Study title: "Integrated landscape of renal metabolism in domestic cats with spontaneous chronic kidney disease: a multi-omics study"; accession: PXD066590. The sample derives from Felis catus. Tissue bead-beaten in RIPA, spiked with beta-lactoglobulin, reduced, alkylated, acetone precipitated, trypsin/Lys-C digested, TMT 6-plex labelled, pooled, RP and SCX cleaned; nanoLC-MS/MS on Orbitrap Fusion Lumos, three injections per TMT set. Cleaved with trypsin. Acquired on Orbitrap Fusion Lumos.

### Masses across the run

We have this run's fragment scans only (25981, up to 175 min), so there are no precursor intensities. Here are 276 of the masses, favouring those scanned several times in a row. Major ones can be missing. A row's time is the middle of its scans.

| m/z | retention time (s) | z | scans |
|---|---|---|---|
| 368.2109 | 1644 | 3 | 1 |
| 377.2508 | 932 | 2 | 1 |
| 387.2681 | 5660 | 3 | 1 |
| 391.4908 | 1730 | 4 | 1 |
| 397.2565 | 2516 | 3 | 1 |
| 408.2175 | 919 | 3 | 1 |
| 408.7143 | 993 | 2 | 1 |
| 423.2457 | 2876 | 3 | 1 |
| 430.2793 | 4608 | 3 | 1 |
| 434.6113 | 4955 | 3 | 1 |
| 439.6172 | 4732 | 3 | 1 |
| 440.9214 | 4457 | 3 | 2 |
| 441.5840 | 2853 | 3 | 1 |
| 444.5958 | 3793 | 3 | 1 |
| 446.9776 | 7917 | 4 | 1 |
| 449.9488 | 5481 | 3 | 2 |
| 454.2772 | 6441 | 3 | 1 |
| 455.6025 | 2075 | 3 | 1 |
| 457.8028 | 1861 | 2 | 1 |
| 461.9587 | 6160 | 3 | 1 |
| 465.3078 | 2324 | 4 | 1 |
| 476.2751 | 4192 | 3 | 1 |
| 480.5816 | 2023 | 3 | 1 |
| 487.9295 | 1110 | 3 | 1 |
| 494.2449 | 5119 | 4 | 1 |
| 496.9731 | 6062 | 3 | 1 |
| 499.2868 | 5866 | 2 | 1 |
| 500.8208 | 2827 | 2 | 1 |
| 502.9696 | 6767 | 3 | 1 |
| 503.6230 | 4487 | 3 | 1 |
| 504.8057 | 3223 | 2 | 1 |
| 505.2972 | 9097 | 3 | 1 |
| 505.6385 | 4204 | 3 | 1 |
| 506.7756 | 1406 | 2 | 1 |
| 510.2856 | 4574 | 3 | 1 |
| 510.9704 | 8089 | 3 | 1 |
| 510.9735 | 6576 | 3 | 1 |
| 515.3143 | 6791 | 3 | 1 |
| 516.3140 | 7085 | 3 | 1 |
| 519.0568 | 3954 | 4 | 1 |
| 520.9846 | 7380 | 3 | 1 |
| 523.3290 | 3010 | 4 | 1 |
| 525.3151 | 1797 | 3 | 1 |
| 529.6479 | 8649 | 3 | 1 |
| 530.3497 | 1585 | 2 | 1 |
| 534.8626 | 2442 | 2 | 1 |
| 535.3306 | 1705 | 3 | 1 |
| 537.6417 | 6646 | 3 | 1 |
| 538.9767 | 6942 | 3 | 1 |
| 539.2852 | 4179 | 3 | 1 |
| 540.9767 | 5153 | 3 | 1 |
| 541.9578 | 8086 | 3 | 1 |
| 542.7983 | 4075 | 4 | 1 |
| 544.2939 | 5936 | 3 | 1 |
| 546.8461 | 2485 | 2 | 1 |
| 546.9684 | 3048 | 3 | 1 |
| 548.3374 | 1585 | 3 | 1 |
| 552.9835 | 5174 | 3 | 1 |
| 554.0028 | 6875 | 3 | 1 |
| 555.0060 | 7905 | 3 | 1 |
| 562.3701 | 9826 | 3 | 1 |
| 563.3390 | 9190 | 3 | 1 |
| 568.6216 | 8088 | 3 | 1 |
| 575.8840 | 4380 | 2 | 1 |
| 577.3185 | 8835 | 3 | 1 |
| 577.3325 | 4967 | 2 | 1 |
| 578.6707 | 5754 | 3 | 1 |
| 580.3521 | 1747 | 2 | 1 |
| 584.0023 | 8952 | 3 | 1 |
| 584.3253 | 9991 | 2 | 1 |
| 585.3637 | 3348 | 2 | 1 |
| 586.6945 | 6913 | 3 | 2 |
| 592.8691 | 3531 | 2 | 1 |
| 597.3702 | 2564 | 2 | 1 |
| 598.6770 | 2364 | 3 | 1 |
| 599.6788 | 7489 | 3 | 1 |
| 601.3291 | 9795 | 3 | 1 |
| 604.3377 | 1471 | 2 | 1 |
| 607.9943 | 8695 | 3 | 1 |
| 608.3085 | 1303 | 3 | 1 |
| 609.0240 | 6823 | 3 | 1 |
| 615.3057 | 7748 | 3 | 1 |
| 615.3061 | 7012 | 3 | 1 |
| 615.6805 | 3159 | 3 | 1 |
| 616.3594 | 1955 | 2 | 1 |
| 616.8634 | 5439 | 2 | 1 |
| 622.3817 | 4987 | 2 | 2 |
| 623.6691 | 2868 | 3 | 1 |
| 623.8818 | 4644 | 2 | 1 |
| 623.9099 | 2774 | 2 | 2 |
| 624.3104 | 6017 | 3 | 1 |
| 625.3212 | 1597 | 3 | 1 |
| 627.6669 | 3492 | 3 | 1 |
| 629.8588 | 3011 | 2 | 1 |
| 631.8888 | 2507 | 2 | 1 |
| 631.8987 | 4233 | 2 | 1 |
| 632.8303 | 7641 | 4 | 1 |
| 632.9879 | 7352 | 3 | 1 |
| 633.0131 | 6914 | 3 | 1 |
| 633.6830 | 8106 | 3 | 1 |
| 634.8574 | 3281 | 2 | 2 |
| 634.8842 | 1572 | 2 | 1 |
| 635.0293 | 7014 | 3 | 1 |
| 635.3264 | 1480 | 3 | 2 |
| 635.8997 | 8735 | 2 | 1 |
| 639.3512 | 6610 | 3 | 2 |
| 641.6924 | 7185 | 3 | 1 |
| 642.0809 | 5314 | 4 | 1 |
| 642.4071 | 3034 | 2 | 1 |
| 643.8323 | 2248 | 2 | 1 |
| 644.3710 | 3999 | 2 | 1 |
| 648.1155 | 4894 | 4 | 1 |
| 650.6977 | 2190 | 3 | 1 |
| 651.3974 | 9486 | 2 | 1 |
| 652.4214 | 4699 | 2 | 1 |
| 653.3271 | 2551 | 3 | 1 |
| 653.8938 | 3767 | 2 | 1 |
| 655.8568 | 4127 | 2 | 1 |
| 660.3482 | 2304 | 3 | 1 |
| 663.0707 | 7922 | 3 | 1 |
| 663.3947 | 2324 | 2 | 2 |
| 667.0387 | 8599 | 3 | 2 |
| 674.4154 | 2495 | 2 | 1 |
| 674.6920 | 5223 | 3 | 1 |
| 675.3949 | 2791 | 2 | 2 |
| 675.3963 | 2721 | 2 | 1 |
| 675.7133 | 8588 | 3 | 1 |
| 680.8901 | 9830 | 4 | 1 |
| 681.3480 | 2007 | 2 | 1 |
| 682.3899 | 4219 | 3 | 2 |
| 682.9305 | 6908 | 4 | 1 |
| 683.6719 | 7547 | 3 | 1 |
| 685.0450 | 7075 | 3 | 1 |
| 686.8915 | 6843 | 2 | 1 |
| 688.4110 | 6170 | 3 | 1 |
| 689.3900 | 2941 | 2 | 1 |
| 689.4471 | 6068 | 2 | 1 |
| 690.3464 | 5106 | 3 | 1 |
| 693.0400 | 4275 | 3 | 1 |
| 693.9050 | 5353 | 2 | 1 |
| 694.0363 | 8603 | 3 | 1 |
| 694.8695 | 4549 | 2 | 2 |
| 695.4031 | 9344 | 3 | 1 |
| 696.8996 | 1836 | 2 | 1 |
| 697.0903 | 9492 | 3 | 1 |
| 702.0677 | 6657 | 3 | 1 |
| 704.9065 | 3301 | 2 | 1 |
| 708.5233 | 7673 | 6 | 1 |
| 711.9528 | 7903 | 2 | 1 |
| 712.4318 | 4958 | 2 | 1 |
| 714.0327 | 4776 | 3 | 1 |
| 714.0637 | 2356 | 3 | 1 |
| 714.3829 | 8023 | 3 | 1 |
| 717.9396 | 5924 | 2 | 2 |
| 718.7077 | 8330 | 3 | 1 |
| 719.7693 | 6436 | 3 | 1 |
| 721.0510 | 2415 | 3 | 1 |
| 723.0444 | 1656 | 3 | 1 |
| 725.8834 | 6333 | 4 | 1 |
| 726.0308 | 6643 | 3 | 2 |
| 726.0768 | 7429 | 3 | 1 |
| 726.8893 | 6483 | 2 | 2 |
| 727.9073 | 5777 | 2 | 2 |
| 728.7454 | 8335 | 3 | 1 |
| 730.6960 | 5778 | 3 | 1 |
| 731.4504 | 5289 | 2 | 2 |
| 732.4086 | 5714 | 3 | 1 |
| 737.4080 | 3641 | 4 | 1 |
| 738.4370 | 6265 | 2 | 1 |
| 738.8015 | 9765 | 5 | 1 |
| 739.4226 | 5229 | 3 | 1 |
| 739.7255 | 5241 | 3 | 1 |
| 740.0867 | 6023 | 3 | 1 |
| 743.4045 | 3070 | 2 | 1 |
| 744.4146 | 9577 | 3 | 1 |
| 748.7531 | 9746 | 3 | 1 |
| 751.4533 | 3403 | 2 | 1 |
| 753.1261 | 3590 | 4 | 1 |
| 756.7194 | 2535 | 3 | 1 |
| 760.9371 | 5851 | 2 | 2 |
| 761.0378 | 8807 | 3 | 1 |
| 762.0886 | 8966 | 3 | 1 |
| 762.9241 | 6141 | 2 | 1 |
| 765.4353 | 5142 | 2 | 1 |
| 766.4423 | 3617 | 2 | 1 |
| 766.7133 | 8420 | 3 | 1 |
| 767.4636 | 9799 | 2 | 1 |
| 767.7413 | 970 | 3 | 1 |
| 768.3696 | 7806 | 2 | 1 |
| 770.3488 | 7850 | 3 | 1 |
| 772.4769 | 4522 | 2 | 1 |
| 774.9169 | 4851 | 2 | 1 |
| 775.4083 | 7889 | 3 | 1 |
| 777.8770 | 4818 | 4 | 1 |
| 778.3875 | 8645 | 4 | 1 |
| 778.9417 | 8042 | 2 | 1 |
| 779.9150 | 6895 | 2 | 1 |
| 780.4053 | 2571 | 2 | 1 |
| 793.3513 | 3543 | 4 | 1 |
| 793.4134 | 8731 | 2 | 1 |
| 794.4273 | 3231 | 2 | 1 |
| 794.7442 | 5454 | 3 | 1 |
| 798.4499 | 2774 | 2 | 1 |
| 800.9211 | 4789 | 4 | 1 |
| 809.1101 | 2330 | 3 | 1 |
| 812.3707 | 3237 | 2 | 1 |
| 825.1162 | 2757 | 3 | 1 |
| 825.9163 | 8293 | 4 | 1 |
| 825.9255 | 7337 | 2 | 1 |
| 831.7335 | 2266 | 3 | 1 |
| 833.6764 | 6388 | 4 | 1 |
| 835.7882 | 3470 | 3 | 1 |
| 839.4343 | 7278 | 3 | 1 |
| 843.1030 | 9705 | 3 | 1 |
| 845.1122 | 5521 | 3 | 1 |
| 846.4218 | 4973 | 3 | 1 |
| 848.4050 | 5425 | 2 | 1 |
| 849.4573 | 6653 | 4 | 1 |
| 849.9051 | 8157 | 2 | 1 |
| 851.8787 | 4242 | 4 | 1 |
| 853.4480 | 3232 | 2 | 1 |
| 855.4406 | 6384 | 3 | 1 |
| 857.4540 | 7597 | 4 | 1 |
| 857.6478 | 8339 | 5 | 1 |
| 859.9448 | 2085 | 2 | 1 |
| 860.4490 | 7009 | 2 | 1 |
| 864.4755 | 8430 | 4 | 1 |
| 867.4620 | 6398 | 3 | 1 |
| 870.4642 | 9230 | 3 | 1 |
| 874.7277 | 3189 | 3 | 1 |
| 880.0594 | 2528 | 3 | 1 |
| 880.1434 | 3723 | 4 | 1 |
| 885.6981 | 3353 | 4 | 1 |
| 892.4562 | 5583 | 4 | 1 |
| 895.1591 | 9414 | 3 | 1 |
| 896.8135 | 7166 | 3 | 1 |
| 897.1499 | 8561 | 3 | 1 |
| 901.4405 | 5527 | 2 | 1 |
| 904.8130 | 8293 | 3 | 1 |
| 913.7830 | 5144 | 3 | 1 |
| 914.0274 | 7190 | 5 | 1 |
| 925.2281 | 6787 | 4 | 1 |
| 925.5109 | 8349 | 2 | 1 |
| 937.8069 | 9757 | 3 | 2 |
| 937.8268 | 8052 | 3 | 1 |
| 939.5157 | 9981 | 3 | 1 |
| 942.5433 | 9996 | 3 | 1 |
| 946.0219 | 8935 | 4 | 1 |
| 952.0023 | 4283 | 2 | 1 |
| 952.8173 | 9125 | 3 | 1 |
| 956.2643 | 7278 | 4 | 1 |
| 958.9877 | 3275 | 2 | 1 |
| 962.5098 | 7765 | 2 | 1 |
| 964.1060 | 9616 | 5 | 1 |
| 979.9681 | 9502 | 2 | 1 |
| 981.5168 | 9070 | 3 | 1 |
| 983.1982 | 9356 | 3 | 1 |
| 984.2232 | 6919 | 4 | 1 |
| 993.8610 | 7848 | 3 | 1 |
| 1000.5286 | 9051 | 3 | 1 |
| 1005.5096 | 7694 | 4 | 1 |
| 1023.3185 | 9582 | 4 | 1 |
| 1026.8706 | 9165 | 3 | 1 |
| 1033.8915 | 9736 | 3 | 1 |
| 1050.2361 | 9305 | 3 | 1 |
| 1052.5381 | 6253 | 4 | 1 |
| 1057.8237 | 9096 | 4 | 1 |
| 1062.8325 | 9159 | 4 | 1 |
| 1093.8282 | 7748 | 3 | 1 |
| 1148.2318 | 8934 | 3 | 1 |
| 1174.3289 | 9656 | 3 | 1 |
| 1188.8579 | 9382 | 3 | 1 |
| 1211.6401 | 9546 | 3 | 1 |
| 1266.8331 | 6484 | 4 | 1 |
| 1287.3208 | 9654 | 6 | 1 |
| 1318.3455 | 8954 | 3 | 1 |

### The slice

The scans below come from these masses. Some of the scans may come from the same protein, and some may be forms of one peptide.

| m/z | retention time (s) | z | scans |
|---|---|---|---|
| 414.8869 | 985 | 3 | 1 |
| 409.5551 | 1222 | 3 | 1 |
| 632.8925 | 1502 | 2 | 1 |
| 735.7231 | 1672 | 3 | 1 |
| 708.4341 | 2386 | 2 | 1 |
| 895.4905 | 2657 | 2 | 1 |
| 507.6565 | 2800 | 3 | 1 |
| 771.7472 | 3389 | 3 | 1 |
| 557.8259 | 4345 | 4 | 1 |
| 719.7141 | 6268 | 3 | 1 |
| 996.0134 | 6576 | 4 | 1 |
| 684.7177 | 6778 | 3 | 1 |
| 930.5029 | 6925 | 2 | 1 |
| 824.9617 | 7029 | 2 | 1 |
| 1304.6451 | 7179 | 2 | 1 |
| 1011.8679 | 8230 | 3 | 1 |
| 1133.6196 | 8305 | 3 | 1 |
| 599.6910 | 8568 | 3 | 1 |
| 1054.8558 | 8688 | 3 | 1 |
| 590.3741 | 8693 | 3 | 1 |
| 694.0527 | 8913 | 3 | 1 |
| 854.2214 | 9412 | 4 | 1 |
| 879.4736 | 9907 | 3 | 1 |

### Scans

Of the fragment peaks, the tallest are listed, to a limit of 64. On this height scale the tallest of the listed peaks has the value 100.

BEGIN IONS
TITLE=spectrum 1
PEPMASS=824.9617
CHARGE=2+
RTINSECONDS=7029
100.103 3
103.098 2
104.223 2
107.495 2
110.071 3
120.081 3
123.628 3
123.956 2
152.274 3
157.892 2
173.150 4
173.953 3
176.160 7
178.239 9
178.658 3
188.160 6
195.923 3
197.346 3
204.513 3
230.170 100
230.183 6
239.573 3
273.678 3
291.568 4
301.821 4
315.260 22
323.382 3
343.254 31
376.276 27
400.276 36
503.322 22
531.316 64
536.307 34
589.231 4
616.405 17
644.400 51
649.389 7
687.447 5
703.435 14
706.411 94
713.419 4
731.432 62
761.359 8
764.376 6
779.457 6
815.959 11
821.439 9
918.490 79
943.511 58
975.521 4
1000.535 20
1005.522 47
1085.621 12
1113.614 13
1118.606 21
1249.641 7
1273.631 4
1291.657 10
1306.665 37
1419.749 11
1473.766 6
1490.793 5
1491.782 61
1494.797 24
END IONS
Annotation:
intact tag	230.170
a1	315.260
b1	343.254
y1	376.276
b2	400.276
a3	503.322
b3	531.316
y2	536.307
a4	616.405
b4	644.400
y3	649.389
a5	703.435
y4	706.411
b5-H2O	713.419
b5	731.432
precursor-H2O(2+)	815.959
y5	821.439
y6	918.490
b7	943.511
b8	1000.535
y7	1005.522
a9	1085.621
b9	1113.614
y8	1118.606
y9	1249.641
y10	1306.665
Interpretation: (tmt)-LGMLSPDGIC(cam)K(tmt)
Match probability: 0.99

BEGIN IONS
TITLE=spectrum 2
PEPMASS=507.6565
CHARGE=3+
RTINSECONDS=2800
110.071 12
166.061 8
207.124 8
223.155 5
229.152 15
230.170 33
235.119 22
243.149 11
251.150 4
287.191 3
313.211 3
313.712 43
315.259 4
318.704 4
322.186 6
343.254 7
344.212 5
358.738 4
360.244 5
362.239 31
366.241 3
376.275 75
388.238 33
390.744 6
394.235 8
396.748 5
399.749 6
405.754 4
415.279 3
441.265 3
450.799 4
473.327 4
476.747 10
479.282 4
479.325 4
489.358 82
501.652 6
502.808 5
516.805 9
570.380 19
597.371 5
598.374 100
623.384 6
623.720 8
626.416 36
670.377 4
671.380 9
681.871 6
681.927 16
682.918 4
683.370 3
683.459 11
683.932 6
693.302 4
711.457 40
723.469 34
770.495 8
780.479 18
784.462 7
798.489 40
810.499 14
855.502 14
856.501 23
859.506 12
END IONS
Annotation:
Imm-H	110.071
internal PH-CO	207.124
internal HI-CO	223.155
intact tag	230.170
internal PH	235.119
internal HI	251.150
b1	287.191
y3(2+)	313.712
a2	360.244
y4(2+)	362.239
y1	376.275
b2	388.238
y5-H2O(2+)	396.748
y5(2+)	405.754
y2	489.358
precursor-H2O(3+)	501.652
b8(2+)	516.805
a4	570.380
b4	598.374
y3	626.416
a5	683.459
b5	711.457
y4	723.469
a6	770.495
b6-H2O	780.479
b6	798.489
y5	810.499
Interpretation: (tmt)-GTPLISPHIK(tmt)
Match probability: 0.99

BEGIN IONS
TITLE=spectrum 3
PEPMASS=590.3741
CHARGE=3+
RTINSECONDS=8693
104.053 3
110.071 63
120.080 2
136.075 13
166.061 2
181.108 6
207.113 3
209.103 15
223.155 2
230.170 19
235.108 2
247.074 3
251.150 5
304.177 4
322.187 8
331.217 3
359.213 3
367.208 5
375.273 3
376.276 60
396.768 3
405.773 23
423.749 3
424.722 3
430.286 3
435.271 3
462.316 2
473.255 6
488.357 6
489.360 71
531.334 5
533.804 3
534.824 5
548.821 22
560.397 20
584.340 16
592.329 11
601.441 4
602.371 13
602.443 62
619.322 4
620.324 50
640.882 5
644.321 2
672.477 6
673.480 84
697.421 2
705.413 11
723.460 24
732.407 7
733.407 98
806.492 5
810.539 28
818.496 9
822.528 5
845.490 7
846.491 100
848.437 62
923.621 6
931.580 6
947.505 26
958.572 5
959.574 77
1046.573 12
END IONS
Annotation:
Imm-H	110.071
Imm-F	120.080
internal HA-CO	181.108
internal HA	209.103
internal LH-CO	223.155
intact tag	230.170
internal LH	251.150
internal LHA	322.187
a1	331.217
b1	359.213
y1	376.276
y5(2+)	405.773
internal LLHA	435.271
y6(2+)	462.316
b3	473.255
y2	489.360
b8(2+)	548.821
b9(2+)	584.340
a4	592.329
y3	602.443
b4	620.324
b10(2+)	640.882
y4	673.480
b11(2+)	697.421
a5	705.413
b5	733.407
y5	810.539
a6	818.496
b6	846.491
y6	923.621
a7	931.580
b7	959.574
Interpretation: (tmt)-EGGFLLLHALLK(tmt)
Match probability: 0.99

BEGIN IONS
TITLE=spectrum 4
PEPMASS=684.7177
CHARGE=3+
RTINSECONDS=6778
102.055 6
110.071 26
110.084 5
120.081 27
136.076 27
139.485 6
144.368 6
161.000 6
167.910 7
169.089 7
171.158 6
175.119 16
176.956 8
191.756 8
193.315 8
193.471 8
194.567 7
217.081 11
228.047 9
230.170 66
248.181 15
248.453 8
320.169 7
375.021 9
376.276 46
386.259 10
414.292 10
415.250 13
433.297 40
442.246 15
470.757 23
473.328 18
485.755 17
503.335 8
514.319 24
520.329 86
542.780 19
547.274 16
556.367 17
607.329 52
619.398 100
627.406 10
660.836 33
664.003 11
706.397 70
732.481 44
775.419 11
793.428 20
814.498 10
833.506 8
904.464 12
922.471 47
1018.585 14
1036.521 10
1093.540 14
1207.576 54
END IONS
Annotation:
Imm-E	102.055
Imm-F	120.081
internal SE	217.081
intact tag	230.170
y1	376.276
y2	433.297
y3	520.329
b3	607.329
y4	619.398
b4	706.397
y5	732.481
b5-H2O	775.419
b5	793.428
b6-H2O	904.464
b6	922.471
b7	1036.521
b8	1093.540
b9	1207.576
Interpretation: (tmt)-TFEVSENGNLIVSGK(tmt)
Match probability: 0.99

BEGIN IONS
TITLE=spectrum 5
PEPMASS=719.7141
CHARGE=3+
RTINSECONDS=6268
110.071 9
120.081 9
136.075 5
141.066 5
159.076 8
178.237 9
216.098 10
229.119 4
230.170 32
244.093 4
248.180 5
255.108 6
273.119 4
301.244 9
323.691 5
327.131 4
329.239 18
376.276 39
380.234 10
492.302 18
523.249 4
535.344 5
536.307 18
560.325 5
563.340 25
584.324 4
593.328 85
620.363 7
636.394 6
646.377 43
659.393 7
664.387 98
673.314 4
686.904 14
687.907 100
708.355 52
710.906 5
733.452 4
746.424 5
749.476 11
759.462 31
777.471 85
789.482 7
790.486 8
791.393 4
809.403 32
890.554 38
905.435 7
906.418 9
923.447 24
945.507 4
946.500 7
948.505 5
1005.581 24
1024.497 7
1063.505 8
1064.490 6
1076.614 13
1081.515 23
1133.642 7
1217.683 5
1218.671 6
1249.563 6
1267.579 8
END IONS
Annotation:
Imm-Y	136.075
internal GT-H2O	141.066
internal GT	159.076
internal TN	216.098
internal LN(deam)	229.119
intact tag	230.170
internal N(deam)AG	244.093
internal GTN-H2O	255.108
internal GTN	273.119
a1	301.244
b1	329.239
y1	376.276
b2	492.302
a3	535.344
y2	536.307
b3	563.340
y3	593.328
a4	636.394
b4-H2O	646.377
b4	664.387
y4	708.355
a5	749.476
b5-H2O	759.462
b5	777.471
y5-H2O	791.393
y5	809.403
b6	890.554
y6-H2O	905.435
y6-NH3	906.418
y6	923.447
b7	1005.581
y7	1024.497
y8-H2O	1063.505
y8-NH3	1064.490
b8	1076.614
y8	1081.515
b9	1133.642
y10-H2O	1249.563
y10	1267.579
Interpretation: (tmt)-VYATILN(deam)AGTNTDGC(cam)K(tmt)
Match probability: 0.99

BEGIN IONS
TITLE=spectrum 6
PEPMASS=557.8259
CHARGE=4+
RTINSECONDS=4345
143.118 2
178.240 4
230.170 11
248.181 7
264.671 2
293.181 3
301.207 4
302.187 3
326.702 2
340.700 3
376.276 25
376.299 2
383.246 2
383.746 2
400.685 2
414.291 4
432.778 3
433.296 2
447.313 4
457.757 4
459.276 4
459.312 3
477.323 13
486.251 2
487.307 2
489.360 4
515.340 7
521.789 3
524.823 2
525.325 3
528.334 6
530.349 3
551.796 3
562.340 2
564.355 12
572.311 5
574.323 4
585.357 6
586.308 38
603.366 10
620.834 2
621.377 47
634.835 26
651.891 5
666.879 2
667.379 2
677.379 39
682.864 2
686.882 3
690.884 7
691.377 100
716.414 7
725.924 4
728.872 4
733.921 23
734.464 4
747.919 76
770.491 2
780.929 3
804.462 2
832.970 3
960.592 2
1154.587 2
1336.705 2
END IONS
Annotation:
intact tag	230.170
b1	301.207
y4-H2O(2+)	302.187
y1	376.276
b2	414.291
b6(2+)	457.757
y2-H2O	459.312
y2	477.323
b7(2+)	521.789
y3	564.355
b3	574.323
y9-NH3(2+)	585.357
b8(2+)	586.308
y4-H2O	603.366
y4	621.377
b9(2+)	634.835
b10-NH3(2+)	682.864
b10(2+)	691.377
y5	734.464
b11(2+)	747.919
b12(2+)	804.462
b13(2+)	832.970
b8-NH3	1154.587
Interpretation: (tmt)-ALC(cam)PSRQEPLLIGSTK(tmt)
Match probability: 0.99

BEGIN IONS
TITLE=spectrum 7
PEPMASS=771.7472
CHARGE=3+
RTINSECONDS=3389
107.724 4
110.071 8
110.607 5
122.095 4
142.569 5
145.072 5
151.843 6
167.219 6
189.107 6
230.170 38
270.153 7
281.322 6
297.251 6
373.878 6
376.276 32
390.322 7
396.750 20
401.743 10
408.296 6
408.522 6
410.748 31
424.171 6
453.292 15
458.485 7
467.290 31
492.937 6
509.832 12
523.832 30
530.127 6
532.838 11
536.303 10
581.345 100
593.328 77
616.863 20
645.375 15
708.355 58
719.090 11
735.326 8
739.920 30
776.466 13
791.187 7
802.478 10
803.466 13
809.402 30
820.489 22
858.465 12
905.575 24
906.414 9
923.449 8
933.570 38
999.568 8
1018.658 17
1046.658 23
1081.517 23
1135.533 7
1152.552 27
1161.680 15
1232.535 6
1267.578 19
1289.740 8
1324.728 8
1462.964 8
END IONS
Relative to scan 5, the neutral mass is about 156.10 Da heavier. The peaks in common include that scan's y1, y2, y3, y4, y5, y6, y8 and y10. Moved by the same mass: scan 5's b4 to 820.489 (b5 here), b5 to 933.570 (b6 here), b6 to 1046.658 (b7 here), b7 to 1161.680 (b8 here), b9 to 1289.740 (b10 here).
Annotation:
intact tag	230.170
y1	376.276
b5-H2O(2+)	401.743
b5(2+)	410.748
b6(2+)	467.290
b7(2+)	523.832
y2	536.303
b8(2+)	581.345
y3	593.328
b9(2+)	616.863
b10(2+)	645.375
y4	708.355
b5-H2O	802.478
b5-NH3	803.466
y5	809.402
b5	820.489
a6	905.575
y6-NH3	906.414
y6	923.449
b6	933.570
a7	1018.658
b7	1046.658
y8	1081.517
y9-NH3	1135.533
y9	1152.552
b8	1161.680
y10	1267.578
b10	1289.740
Interpretation: (tmt)-RVYATILN(deam)AGTNTDGC(cam)K(tmt)
Match probability: 0.99

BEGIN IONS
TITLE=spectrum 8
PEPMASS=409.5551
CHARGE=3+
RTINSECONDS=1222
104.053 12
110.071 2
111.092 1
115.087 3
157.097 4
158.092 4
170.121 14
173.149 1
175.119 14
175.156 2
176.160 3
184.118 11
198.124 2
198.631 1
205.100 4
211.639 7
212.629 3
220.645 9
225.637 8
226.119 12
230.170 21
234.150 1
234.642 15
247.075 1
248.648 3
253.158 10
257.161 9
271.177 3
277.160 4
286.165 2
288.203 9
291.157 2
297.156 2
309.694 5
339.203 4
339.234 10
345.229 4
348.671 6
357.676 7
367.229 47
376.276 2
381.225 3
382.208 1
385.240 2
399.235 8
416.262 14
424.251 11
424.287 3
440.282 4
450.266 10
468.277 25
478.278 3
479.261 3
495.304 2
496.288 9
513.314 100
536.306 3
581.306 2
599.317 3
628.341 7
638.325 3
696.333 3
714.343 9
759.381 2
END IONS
Annotation:
Imm-M	104.053
Imm-H	110.071
y1-NH3	158.092
y1	175.119
b1(2+)	184.118
internal PQ-CO	198.124
b2-H2O(2+)	225.637
internal PQ	226.119
intact tag	230.170
b2(2+)	234.642
internal MD	247.075
y4-NH3(2+)	248.648
y4(2+)	257.161
y2-NH3	271.177
y2	288.203
b3-H2O(2+)	291.157
internal PQL	339.203
a1	339.234
b4-H2O(2+)	348.671
b4(2+)	357.676
b1	367.229
y3-NH3	399.235
y3	416.262
a2	440.282
b2-H2O	450.266
b2	468.277
y4-H2O	495.304
y4-NH3	496.288
y4	513.314
b3-H2O	581.306
b3	599.317
y5	628.341
b4-H2O	696.333
b4	714.343
y6	759.381
Interpretation: (tmt)-HTMDPQLR
Match probability: 0.99

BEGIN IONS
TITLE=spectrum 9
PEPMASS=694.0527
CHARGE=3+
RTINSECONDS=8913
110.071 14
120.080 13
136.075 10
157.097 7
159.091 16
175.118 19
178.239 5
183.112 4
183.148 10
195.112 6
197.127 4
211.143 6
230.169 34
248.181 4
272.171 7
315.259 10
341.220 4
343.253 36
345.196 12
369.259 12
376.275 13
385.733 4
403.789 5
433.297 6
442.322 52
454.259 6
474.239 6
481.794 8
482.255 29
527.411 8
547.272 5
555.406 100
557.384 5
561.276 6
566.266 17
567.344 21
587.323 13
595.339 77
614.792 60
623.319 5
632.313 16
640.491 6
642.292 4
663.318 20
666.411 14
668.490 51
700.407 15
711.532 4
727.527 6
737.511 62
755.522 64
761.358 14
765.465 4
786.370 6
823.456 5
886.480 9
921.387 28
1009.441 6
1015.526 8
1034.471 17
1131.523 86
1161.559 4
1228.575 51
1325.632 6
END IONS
Annotation:
Imm-W	159.091
y1	175.118
internal PL-CO	183.148
internal PP	195.112
internal PL	211.143
intact tag	230.169
a1	315.259
b1	343.253
b2	442.322
a3	527.411
b3	555.406
y4	561.276
y9(2+)	566.266
y10(2+)	614.792
y5	632.313
a4	640.491
internal PLC(cam)EAA	642.292
y11(2+)	663.318
b4	668.490
a5	727.527
b5-H2O	737.511
b5	755.522
y6	761.358
y7	921.387
y8	1034.471
y9	1131.523
y10	1228.575
y11	1325.632
Interpretation: (tmt)-IVLISPPPLC(cam)EAAWER
Match probability: 0.99

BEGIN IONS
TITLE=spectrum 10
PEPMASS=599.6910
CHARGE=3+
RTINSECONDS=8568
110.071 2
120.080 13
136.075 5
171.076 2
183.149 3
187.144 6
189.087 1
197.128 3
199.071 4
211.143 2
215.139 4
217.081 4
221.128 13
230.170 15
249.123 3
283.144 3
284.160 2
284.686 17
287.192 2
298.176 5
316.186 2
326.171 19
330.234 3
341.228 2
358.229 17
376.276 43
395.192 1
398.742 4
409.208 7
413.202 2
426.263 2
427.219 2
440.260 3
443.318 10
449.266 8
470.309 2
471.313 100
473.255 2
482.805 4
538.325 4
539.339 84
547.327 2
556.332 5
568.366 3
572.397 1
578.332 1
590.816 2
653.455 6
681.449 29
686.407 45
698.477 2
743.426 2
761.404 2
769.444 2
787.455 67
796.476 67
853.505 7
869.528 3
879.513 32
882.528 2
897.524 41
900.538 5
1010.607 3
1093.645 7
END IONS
Annotation:
Imm-F	120.080
Imm-Y	136.075
internal LP-CO	183.149
internal TI-CO	187.144
internal DT-CO	189.087
internal TI-H2O	197.128
internal DT-H2O	199.071
internal LP	211.143
internal TI	215.139
internal DT	217.081
internal TF-CO	221.128
intact tag	230.170
internal TF	249.123
b1	287.192
internal TIT-H2O	298.176
internal TIT	316.186
internal PLD	326.171
a2	330.234
b2	358.229
y1	376.276
internal PLDT	427.219
a3	443.318
b3	471.313
y2	539.339
b4	568.366
a5	653.455
b5	681.449
y3	686.407
y4-H2O	769.444
y4	787.455
b6	796.476
a7	869.528
b7-H2O	879.513
y5-H2O	882.528
b7	897.524
y5	900.538
b8	1010.607
b9-H2O	1093.645
Interpretation: (tmt)-GALPLDTITFYK(tmt)
Match probability: 0.99

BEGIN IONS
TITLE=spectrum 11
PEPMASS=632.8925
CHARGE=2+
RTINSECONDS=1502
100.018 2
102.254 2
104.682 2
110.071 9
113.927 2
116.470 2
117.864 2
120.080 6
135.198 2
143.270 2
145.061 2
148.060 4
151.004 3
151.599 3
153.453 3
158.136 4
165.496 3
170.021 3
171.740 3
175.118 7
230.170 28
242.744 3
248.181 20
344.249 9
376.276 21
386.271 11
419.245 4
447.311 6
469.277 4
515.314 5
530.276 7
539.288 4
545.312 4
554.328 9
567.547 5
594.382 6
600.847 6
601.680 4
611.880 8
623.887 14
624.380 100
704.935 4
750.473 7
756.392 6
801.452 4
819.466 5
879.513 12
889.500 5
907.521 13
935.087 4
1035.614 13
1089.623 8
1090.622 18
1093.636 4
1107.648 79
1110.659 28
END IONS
Annotation:
Imm-F	120.080
intact tag	230.170
y1	376.276
b1	386.271
y2	447.311
b2	515.314
b3-H2O	554.328
y3	594.382
precursor-H2O(2+)	623.887
precursor-NH3(2+)	624.380
y5	750.473
b5-NH3	801.452
y6	879.513
Interpretation: (tmt)-REGVFAK(tmt)
Match probability: 0.95

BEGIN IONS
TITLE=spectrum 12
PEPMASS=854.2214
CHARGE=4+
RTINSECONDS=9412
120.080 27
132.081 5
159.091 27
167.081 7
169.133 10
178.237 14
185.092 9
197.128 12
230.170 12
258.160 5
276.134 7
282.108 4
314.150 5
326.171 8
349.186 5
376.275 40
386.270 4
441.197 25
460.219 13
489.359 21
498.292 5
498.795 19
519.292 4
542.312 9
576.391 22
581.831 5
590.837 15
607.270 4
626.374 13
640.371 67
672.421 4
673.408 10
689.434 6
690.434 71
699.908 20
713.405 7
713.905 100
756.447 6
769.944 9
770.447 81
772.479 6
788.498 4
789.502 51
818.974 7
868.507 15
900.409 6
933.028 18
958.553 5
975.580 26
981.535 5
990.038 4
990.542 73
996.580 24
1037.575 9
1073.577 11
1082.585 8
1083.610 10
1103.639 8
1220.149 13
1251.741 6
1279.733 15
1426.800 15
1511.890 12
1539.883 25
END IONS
Annotation:
Imm-F	120.080
Imm-W	159.091
internal SP-H2O	167.081
internal PV-CO	169.133
internal SP	185.092
internal PV	197.128
intact tag	230.170
internal FQ	276.134
internal PVE	326.171
y1	376.275
b1	386.270
internal PVED	441.197
internal PSFQ	460.219
y2	489.359
b6(2+)	498.795
b7(2+)	542.312
y3	576.391
b8-H2O(2+)	581.831
b8(2+)	590.837
b9(2+)	640.371
y4-H2O	672.421
y4-NH3	673.408
y4	690.434
b10(2+)	713.905
b11(2+)	770.447
y5-NH3	772.479
y5	789.502
b12(2+)	818.974
b13(2+)	868.507
b14(2+)	933.028
y6-NH3	958.553
y6	975.580
b15-H2O(2+)	981.535
b15(2+)	990.542
b6	996.580
b17-H2O(2+)	1073.577
b17(2+)	1082.585
b7	1083.610
y7	1103.639
b19(2+)	1220.149
a9	1251.741
b9	1279.733
b10	1426.800
a11	1511.890
b11	1539.883
Interpretation: (tmt)-RPVLWDSPVFLPVEDPSFQWVNSLK(tmt)
Match probability: 0.99

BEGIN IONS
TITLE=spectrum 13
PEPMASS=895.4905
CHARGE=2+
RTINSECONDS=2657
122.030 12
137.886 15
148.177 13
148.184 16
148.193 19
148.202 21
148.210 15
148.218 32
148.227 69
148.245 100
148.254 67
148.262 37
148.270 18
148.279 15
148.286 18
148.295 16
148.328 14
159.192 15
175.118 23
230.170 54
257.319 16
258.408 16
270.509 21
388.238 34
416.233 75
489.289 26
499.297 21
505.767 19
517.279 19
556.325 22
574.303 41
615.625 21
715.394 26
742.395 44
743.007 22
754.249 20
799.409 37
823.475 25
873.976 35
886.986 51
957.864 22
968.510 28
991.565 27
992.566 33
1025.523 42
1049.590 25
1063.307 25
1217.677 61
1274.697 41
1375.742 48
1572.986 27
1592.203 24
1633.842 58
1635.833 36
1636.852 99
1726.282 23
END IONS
Annotation:
y1	175.118
intact tag	230.170
a2	388.238
b2	416.233
a3	489.289
y5	499.297
b3	517.279
y6	556.325
b4	574.303
b6	742.395
b7	799.409
y9	823.475
precursor-NH3(2+)	886.986
y11	991.565
y11 13C	992.566
Interpretation: (tmt)-GETGPAGPAGPIGPVGAR
Match probability: 0.99

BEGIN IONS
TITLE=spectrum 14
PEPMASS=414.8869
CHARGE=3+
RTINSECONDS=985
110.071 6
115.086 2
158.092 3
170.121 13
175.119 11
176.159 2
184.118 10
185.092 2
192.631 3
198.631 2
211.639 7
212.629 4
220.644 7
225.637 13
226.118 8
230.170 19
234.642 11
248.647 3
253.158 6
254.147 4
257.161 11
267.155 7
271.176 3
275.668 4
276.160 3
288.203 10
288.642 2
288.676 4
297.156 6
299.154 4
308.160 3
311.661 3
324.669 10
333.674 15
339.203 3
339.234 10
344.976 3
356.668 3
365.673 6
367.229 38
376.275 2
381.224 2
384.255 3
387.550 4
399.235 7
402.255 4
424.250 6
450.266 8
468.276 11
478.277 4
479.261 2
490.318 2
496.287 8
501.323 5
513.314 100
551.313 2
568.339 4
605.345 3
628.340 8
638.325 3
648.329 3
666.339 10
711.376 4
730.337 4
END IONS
Against scan 8, this peptide measures about 16.00 Da heavier. The peaks in common include scan 8's b1(2+), b2, b2(2+), y1, y2, y4, y4(2+) and y5. Shifted by that mass, divided by the ion's charge: that scan's b4 to 730.337, b4(2+) to 365.673.
Annotation:
Imm-H	110.071
y1-NH3	158.092
y1	175.119
b1(2+)	184.118
b2-H2O(2+)	225.637
internal PQ	226.118
intact tag	230.170
b2(2+)	234.642
y4-NH3(2+)	248.647
y4(2+)	257.161
y2-NH3	271.176
y2	288.203
b3-H2O(2+)	299.154
b3(2+)	308.160
internal PQL	339.203
a1	339.234
b4-H2O(2+)	356.668
b4(2+)	365.673
b1	367.229
y3-NH3	399.235
b2-H2O	450.266
b2	468.276
y4-NH3	496.287
y4	513.314
b3-CH4SO	551.313
y5	628.340
b4-CH4SO	666.339
y6-CH4SO	711.376
b4	730.337
Interpretation: (tmt)-HTM(ox)DPQLR
Match probability: 0.99

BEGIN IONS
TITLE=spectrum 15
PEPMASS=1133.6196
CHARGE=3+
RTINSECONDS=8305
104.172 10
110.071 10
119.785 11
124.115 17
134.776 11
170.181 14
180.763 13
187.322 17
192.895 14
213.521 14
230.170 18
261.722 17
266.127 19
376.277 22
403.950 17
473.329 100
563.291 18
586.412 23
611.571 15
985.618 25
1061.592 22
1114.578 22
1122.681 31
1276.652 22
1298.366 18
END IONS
Annotation:
Imm-H	110.071
intact tag	230.170
internal HQ	266.127
y1	376.277
y2	473.329
y3	586.412
y7	985.618
y17(2+)	1061.592
y8	1122.681
b9	1276.652
Interpretation: (tmt)-TLSQNM(ox)EQVPVVFEDVTLHQATVLPK(tmt) picked at isotope +1
Match probability: 0.60

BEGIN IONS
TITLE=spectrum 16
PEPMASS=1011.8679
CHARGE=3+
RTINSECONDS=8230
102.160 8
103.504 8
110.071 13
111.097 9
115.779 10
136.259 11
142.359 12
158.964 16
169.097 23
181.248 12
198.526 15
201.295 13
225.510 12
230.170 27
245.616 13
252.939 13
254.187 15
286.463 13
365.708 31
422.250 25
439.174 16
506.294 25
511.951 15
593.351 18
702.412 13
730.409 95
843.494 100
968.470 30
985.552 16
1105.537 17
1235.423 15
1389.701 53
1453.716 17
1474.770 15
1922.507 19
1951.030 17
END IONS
Annotation:
Imm-H	110.071
internal PA	169.097
intact tag	230.170
b4(2+)	365.708
b5(2+)	422.250
b7(2+)	506.294
b3	593.351
a4	702.412
b4	730.409
b5	843.494
y8	968.470
y12-CH4SO	1389.701
Interpretation: (tmt)-LYSHIPALLNTQPM(ox)LQLEYTATDR
Match probability: 0.90

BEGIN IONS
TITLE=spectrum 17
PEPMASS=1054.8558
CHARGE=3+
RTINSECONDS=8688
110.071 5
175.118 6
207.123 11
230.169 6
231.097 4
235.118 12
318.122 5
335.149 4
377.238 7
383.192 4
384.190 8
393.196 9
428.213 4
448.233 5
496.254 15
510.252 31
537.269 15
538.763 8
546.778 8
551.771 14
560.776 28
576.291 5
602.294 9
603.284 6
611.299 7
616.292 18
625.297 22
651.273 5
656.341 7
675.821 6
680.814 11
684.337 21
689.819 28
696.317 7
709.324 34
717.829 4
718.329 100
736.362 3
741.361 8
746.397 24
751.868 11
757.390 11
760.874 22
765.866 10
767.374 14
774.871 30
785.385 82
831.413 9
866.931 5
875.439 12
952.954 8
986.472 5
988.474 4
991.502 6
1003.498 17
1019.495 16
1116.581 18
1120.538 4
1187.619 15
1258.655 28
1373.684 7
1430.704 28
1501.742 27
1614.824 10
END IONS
Annotation:
Imm-H	110.071
y1	175.118
internal PH-CO	207.123
intact tag	230.169
internal TE	231.097
internal PH	235.118
y2-NH3	318.122
y2	335.149
b1	377.238
internal LQEG	428.213
y3	448.233
b6(2+)	510.252
b2	537.269
b7-H2O(2+)	551.771
b7(2+)	560.776
y4	576.291
b8-H2O(2+)	616.292
b8(2+)	625.297
internal PHTEEG	651.273
a3	656.341
b9-H2O(2+)	680.814
b3	684.337
b9(2+)	689.819
b10-H2O(2+)	709.324
b10(2+)	718.329
y6	746.397
a4	757.390
b11-H2O(2+)	765.866
b4-H2O	767.374
b11(2+)	774.871
b4	785.385
b12(2+)	831.413
b13(2+)	866.931
y7	875.439
b15(2+)	952.954
y8-NH3	986.472
b16(2+)	988.474
a6	991.502
y8	1003.498
b6	1019.495
y9	1116.581
b7	1120.538
y10	1187.619
y11	1258.655
y12	1373.684
y13	1430.704
y14	1501.742
y15	1614.824
Interpretation: (tmt)-FC(cam)FTPHTEEGLLAGDAALQEGLQLC(cam)R
Match probability: 0.99

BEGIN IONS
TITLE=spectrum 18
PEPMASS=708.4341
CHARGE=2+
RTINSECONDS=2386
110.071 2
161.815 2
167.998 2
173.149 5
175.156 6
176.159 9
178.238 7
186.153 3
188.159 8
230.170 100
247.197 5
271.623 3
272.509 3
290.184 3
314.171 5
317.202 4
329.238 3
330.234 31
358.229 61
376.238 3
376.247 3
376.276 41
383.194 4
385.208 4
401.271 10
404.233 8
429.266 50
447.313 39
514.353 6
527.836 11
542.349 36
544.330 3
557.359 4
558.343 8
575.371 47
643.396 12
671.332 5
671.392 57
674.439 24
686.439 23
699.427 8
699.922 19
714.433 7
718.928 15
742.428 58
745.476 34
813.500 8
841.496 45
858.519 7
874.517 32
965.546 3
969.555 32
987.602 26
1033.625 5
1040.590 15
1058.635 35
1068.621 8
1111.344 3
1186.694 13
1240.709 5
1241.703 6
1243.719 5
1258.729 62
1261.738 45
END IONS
Annotation:
intact tag	230.170
internal ALE	314.171
a1	330.234
b1	358.229
y1	376.276
internal ALEA	385.208
a2	401.271
b2	429.266
y2	447.313
a3	514.353
b3	542.349
y3-H2O	557.359
y3-NH3	558.343
y3	575.371
a4	643.396
b4	671.392
y4	674.439
precursor-H2O(2+)	699.427
precursor-NH3(2+)	699.922
a5	714.433
b5	742.428
y5	745.476
a6	813.500
b6	841.496
y6	874.517
b7	969.555
y7	987.602
b8	1040.590
y8	1058.635
Interpretation: (tmt)-QALEAVQAK(tmt)
Match probability: 0.99

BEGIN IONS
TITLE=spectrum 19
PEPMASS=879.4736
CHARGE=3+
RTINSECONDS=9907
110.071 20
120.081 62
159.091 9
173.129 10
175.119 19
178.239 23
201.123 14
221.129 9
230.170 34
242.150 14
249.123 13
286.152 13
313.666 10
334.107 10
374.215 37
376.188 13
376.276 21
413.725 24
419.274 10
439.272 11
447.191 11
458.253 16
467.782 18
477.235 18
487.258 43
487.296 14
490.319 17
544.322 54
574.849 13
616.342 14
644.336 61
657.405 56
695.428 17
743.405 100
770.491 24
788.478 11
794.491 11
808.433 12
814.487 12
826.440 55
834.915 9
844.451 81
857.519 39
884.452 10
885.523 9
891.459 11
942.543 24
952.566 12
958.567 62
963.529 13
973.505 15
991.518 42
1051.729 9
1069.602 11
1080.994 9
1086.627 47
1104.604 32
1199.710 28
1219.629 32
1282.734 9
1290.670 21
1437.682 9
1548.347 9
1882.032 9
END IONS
Annotation:
Imm-F	120.081
Imm-W	159.091
internal VT-CO	173.129
y1	175.119
internal VT	201.123
internal TF-CO	221.129
intact tag	230.170
internal LQ	242.150
internal TF	249.123
y2-NH3	286.152
internal DAM(ox)	334.107
y3	374.215
internal FLD	376.188
internal LDAM(ox)	447.191
b2	458.253
internal TFLD	477.235
y4	487.296
y5	544.322
a3	616.342
b3	644.336
y6	657.405
b4	743.405
y7	770.491
b5-H2O	826.440
b5	844.451
y8	857.519
y9	958.567
a6	963.529
b6-H2O	973.505
b6	991.518
y10-NH3	1069.602
y10	1086.627
b7	1104.604
y11	1199.710
b8	1219.629
b9	1290.670
Interpretation: (tmt)-NNWVTFLDAM(ox)LQTSILGLAQR
Match probability: 0.99

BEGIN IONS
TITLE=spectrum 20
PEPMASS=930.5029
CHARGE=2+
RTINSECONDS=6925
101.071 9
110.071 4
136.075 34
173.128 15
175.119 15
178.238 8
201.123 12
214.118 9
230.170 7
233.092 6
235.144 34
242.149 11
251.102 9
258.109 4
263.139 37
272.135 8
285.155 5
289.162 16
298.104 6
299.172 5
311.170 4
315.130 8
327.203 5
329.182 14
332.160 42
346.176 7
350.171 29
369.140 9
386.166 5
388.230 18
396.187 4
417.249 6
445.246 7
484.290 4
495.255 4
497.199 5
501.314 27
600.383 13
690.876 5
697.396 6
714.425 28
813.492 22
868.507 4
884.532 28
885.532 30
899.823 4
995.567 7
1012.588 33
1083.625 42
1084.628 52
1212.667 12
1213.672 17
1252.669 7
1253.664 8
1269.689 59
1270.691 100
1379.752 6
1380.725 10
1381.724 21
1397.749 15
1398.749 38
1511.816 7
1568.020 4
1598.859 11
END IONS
Annotation:
Imm-Q	101.071
Imm-Y	136.075
internal SL-CO	173.128
y1	175.119
internal SL	201.123
internal VN	214.118
internal YS-H2O	233.092
a2	235.144
internal LQ	242.149
internal YS	251.102
internal GEA	258.109
b2	263.139
y2-NH3	272.135
internal AVN	285.155
y2	289.162
internal LQG	299.172
internal SLQ-H2O	311.170
internal QGE	315.130
internal NVL	327.203
internal SLQ	329.182
b3-H2O	332.160
b3	350.171
internal QGEA	386.166
y3	388.230
b4-H2O	445.246
y4-NH3	484.290
y4	501.314
y5	600.383
y6-NH3	697.396
y6	714.425
y7	813.492
y8	884.532
y8 13C	885.532
y9-NH3	995.567
y9	1012.588
y10	1083.625
y10 13C	1084.628
y11	1212.667
y11 13C	1213.672
y12-NH3	1252.669
y12-NH3 13C	1253.664
y12	1269.689
y13-NH3	1380.725
y13	1397.749
Interpretation: VYSLQGEAQAVNVLVNR
Match probability: 0.99

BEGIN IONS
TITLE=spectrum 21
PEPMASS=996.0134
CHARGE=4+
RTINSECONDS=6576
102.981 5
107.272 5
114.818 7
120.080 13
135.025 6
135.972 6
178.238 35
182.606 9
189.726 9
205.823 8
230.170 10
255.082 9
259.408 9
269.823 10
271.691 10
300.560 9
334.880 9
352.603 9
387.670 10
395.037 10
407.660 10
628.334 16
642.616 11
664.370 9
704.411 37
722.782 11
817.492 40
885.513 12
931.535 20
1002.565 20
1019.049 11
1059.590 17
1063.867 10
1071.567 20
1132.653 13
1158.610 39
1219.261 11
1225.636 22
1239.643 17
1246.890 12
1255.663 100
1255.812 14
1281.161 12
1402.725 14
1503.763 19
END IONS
Annotation:
b2-NH3(2+)	120.080
intact tag	230.170
y11(2+)	628.334
b6	704.411
b7	817.492
y7	885.513
b8	931.535
b9	1002.565
b10	1059.590
y9	1071.567
y10	1158.610
b21(2+)	1239.643
y11	1255.663
b22-H2O(2+)	1281.161
y12	1402.725
y13	1503.763
Interpretation: RVYATILNAGTNTDGC(cam)K(tmt)EQGVTFPSGEVQEQLIR
Match probability: 0.90

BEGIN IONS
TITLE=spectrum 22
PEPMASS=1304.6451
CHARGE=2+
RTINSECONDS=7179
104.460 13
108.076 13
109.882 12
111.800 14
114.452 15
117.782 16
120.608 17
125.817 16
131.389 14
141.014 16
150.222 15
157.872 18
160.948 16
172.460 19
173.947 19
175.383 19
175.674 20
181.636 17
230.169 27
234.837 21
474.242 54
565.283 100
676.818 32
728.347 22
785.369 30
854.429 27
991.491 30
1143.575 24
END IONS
Annotation:
intact tag	230.169
y5	474.242
b3	565.283
b4	728.347
b5	785.369
y16-H2O(2+)	854.429
y11	1143.575
Interpretation: (tmt)-GYDYGPHFQGILEANLEGNAGR picked at isotope +1
Match probability: 0.60

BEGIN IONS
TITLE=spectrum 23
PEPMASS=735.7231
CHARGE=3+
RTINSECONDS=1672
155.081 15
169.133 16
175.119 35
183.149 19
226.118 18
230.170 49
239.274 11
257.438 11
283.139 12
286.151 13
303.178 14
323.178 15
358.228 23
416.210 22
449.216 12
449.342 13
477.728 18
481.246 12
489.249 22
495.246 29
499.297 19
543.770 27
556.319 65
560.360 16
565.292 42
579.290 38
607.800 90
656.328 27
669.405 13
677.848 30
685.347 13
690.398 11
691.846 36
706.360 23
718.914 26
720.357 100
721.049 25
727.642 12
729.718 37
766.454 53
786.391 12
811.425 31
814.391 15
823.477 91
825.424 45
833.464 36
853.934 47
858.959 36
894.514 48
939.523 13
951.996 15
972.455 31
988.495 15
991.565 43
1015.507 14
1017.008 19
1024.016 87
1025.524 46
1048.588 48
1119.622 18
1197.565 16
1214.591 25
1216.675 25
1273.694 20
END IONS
Against scan 13, this peptide measures about 415.18 Da heavier. Shared peaks include scan 13's y1, y5, y6, y9 and y11. Moved by the same mass: scan 13's b7 to 1214.591 (b11 here).
Annotation:
internal GP	155.081
y1	175.119
internal GPA	226.118
intact tag	230.170
internal GPAG	283.139
y3-NH3	286.151
y3	303.178
b4(2+)	323.178
b6(2+)	416.210
b3	489.249
b8(2+)	495.246
y5	499.297
b9(2+)	543.770
y6	556.319
b10(2+)	579.290
b11(2+)	607.800
b12(2+)	656.328
y7	669.405
b5-NH3	685.347
b13(2+)	691.846
b14(2+)	720.357
precursor-H2O(3+)	729.718
y8	766.454
b6-NH3	814.391
y9	823.477
b16(2+)	825.424
b17(2+)	853.934
y19(2+)	858.959
y10	894.514
b19(2+)	951.996
b8-NH3	972.455
y11	991.565
y12	1048.588
y13	1119.622
b11-NH3	1197.565
b11	1214.591
y14	1216.675
y15	1273.694
Interpretation: (tmt)-SGDRGETGPAGPAGPIGPVGAR
Match probability: 0.99

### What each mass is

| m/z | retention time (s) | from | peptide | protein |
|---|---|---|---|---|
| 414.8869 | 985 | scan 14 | (tmt)-HTM(ox)DPQLR | FASN |
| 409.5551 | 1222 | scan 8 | (tmt)-HTMDPQLR | FASN |
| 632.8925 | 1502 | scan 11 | (tmt)-REGVFAK(tmt) | FASN |
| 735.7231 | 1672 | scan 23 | (tmt)-SGDRGETGPAGPAGPIGPVGAR | COL1A1 |
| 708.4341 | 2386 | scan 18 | (tmt)-QALEAVQAK(tmt) | FASN |
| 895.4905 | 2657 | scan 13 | (tmt)-GETGPAGPAGPIGPVGAR | COL1A1 |
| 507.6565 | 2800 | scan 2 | (tmt)-GTPLISPHIK(tmt) | FASN |
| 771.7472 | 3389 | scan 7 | (tmt)-RVYATILN(deam)AGTNTDGC(cam)K(tmt) | FASN |
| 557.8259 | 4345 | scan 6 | (tmt)-ALC(cam)PSRQEPLLIGSTK(tmt) | FASN |
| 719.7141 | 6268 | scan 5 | (tmt)-VYATILN(deam)AGTNTDGC(cam)K(tmt) | FASN |
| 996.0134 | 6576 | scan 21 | RVYATILNAGTNTDGC(cam)K(tmt)EQGVTFPSGEVQEQLIR | FASN |
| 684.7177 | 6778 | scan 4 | (tmt)-TFEVSENGNLIVSGK(tmt) | FASN |
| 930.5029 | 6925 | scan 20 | VYSLQGEAQAVNVLVNR | FASN |
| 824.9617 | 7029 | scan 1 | (tmt)-LGMLSPDGIC(cam)K(tmt) | FASN |
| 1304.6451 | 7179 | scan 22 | (tmt)-GYDYGPHFQGILEANLEGNAGR picked at isotope +1 (uncertain) | FASN, if the peptide is right |
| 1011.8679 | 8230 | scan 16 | (tmt)-LYSHIPALLNTQPM(ox)LQLEYTATDR | FASN |
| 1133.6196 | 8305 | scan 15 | (tmt)-TLSQNM(ox)EQVPVVFEDVTLHQATVLPK(tmt) picked at isotope +1 (uncertain) | FASN, if the peptide is right |
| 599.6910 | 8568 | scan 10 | (tmt)-GALPLDTITFYK(tmt) | ERP29 |
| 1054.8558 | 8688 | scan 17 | (tmt)-FC(cam)FTPHTEEGLLAGDAALQEGLQLC(cam)R | FASN |
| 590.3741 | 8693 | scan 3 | (tmt)-EGGFLLLHALLK(tmt) | FASN |
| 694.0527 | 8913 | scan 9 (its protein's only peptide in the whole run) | (tmt)-IVLISPPPLC(cam)EAAWER | IAH1 (rests on one peptide) |
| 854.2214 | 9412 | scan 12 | (tmt)-RPVLWDSPVFLPVEDPSFQWVNSLK(tmt) | FASN |
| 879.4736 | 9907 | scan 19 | (tmt)-NNWVTFLDAM(ox)LQTSILGLAQR | FASN |

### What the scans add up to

- Scans 1, 2, 3, 4, 5, 6, 7, 8, 11, 12, 14, 16, 17, 18, 19, 20 and 21: 16 peptides of Fatty acid synthase (FASN, A0ABI7YDG3). These scans cover residues 226-233, 356-366, 394-427, 464-479, 820-826, 979-988, 1097-1111, 1179-1199, 1221-1237, 1272-1297, 1407-1430, 1433-1441, 1493-1504 and 1561-1585 of its 2668 residues. Scans 15 and 22 may belong here too.
- Scans 13 and 23: 2 peptides of Collagen type I alpha 1 chain (COL1A1, A0ABI7YWL3). These scans cover residues 1060-1081 of its 1461 residues.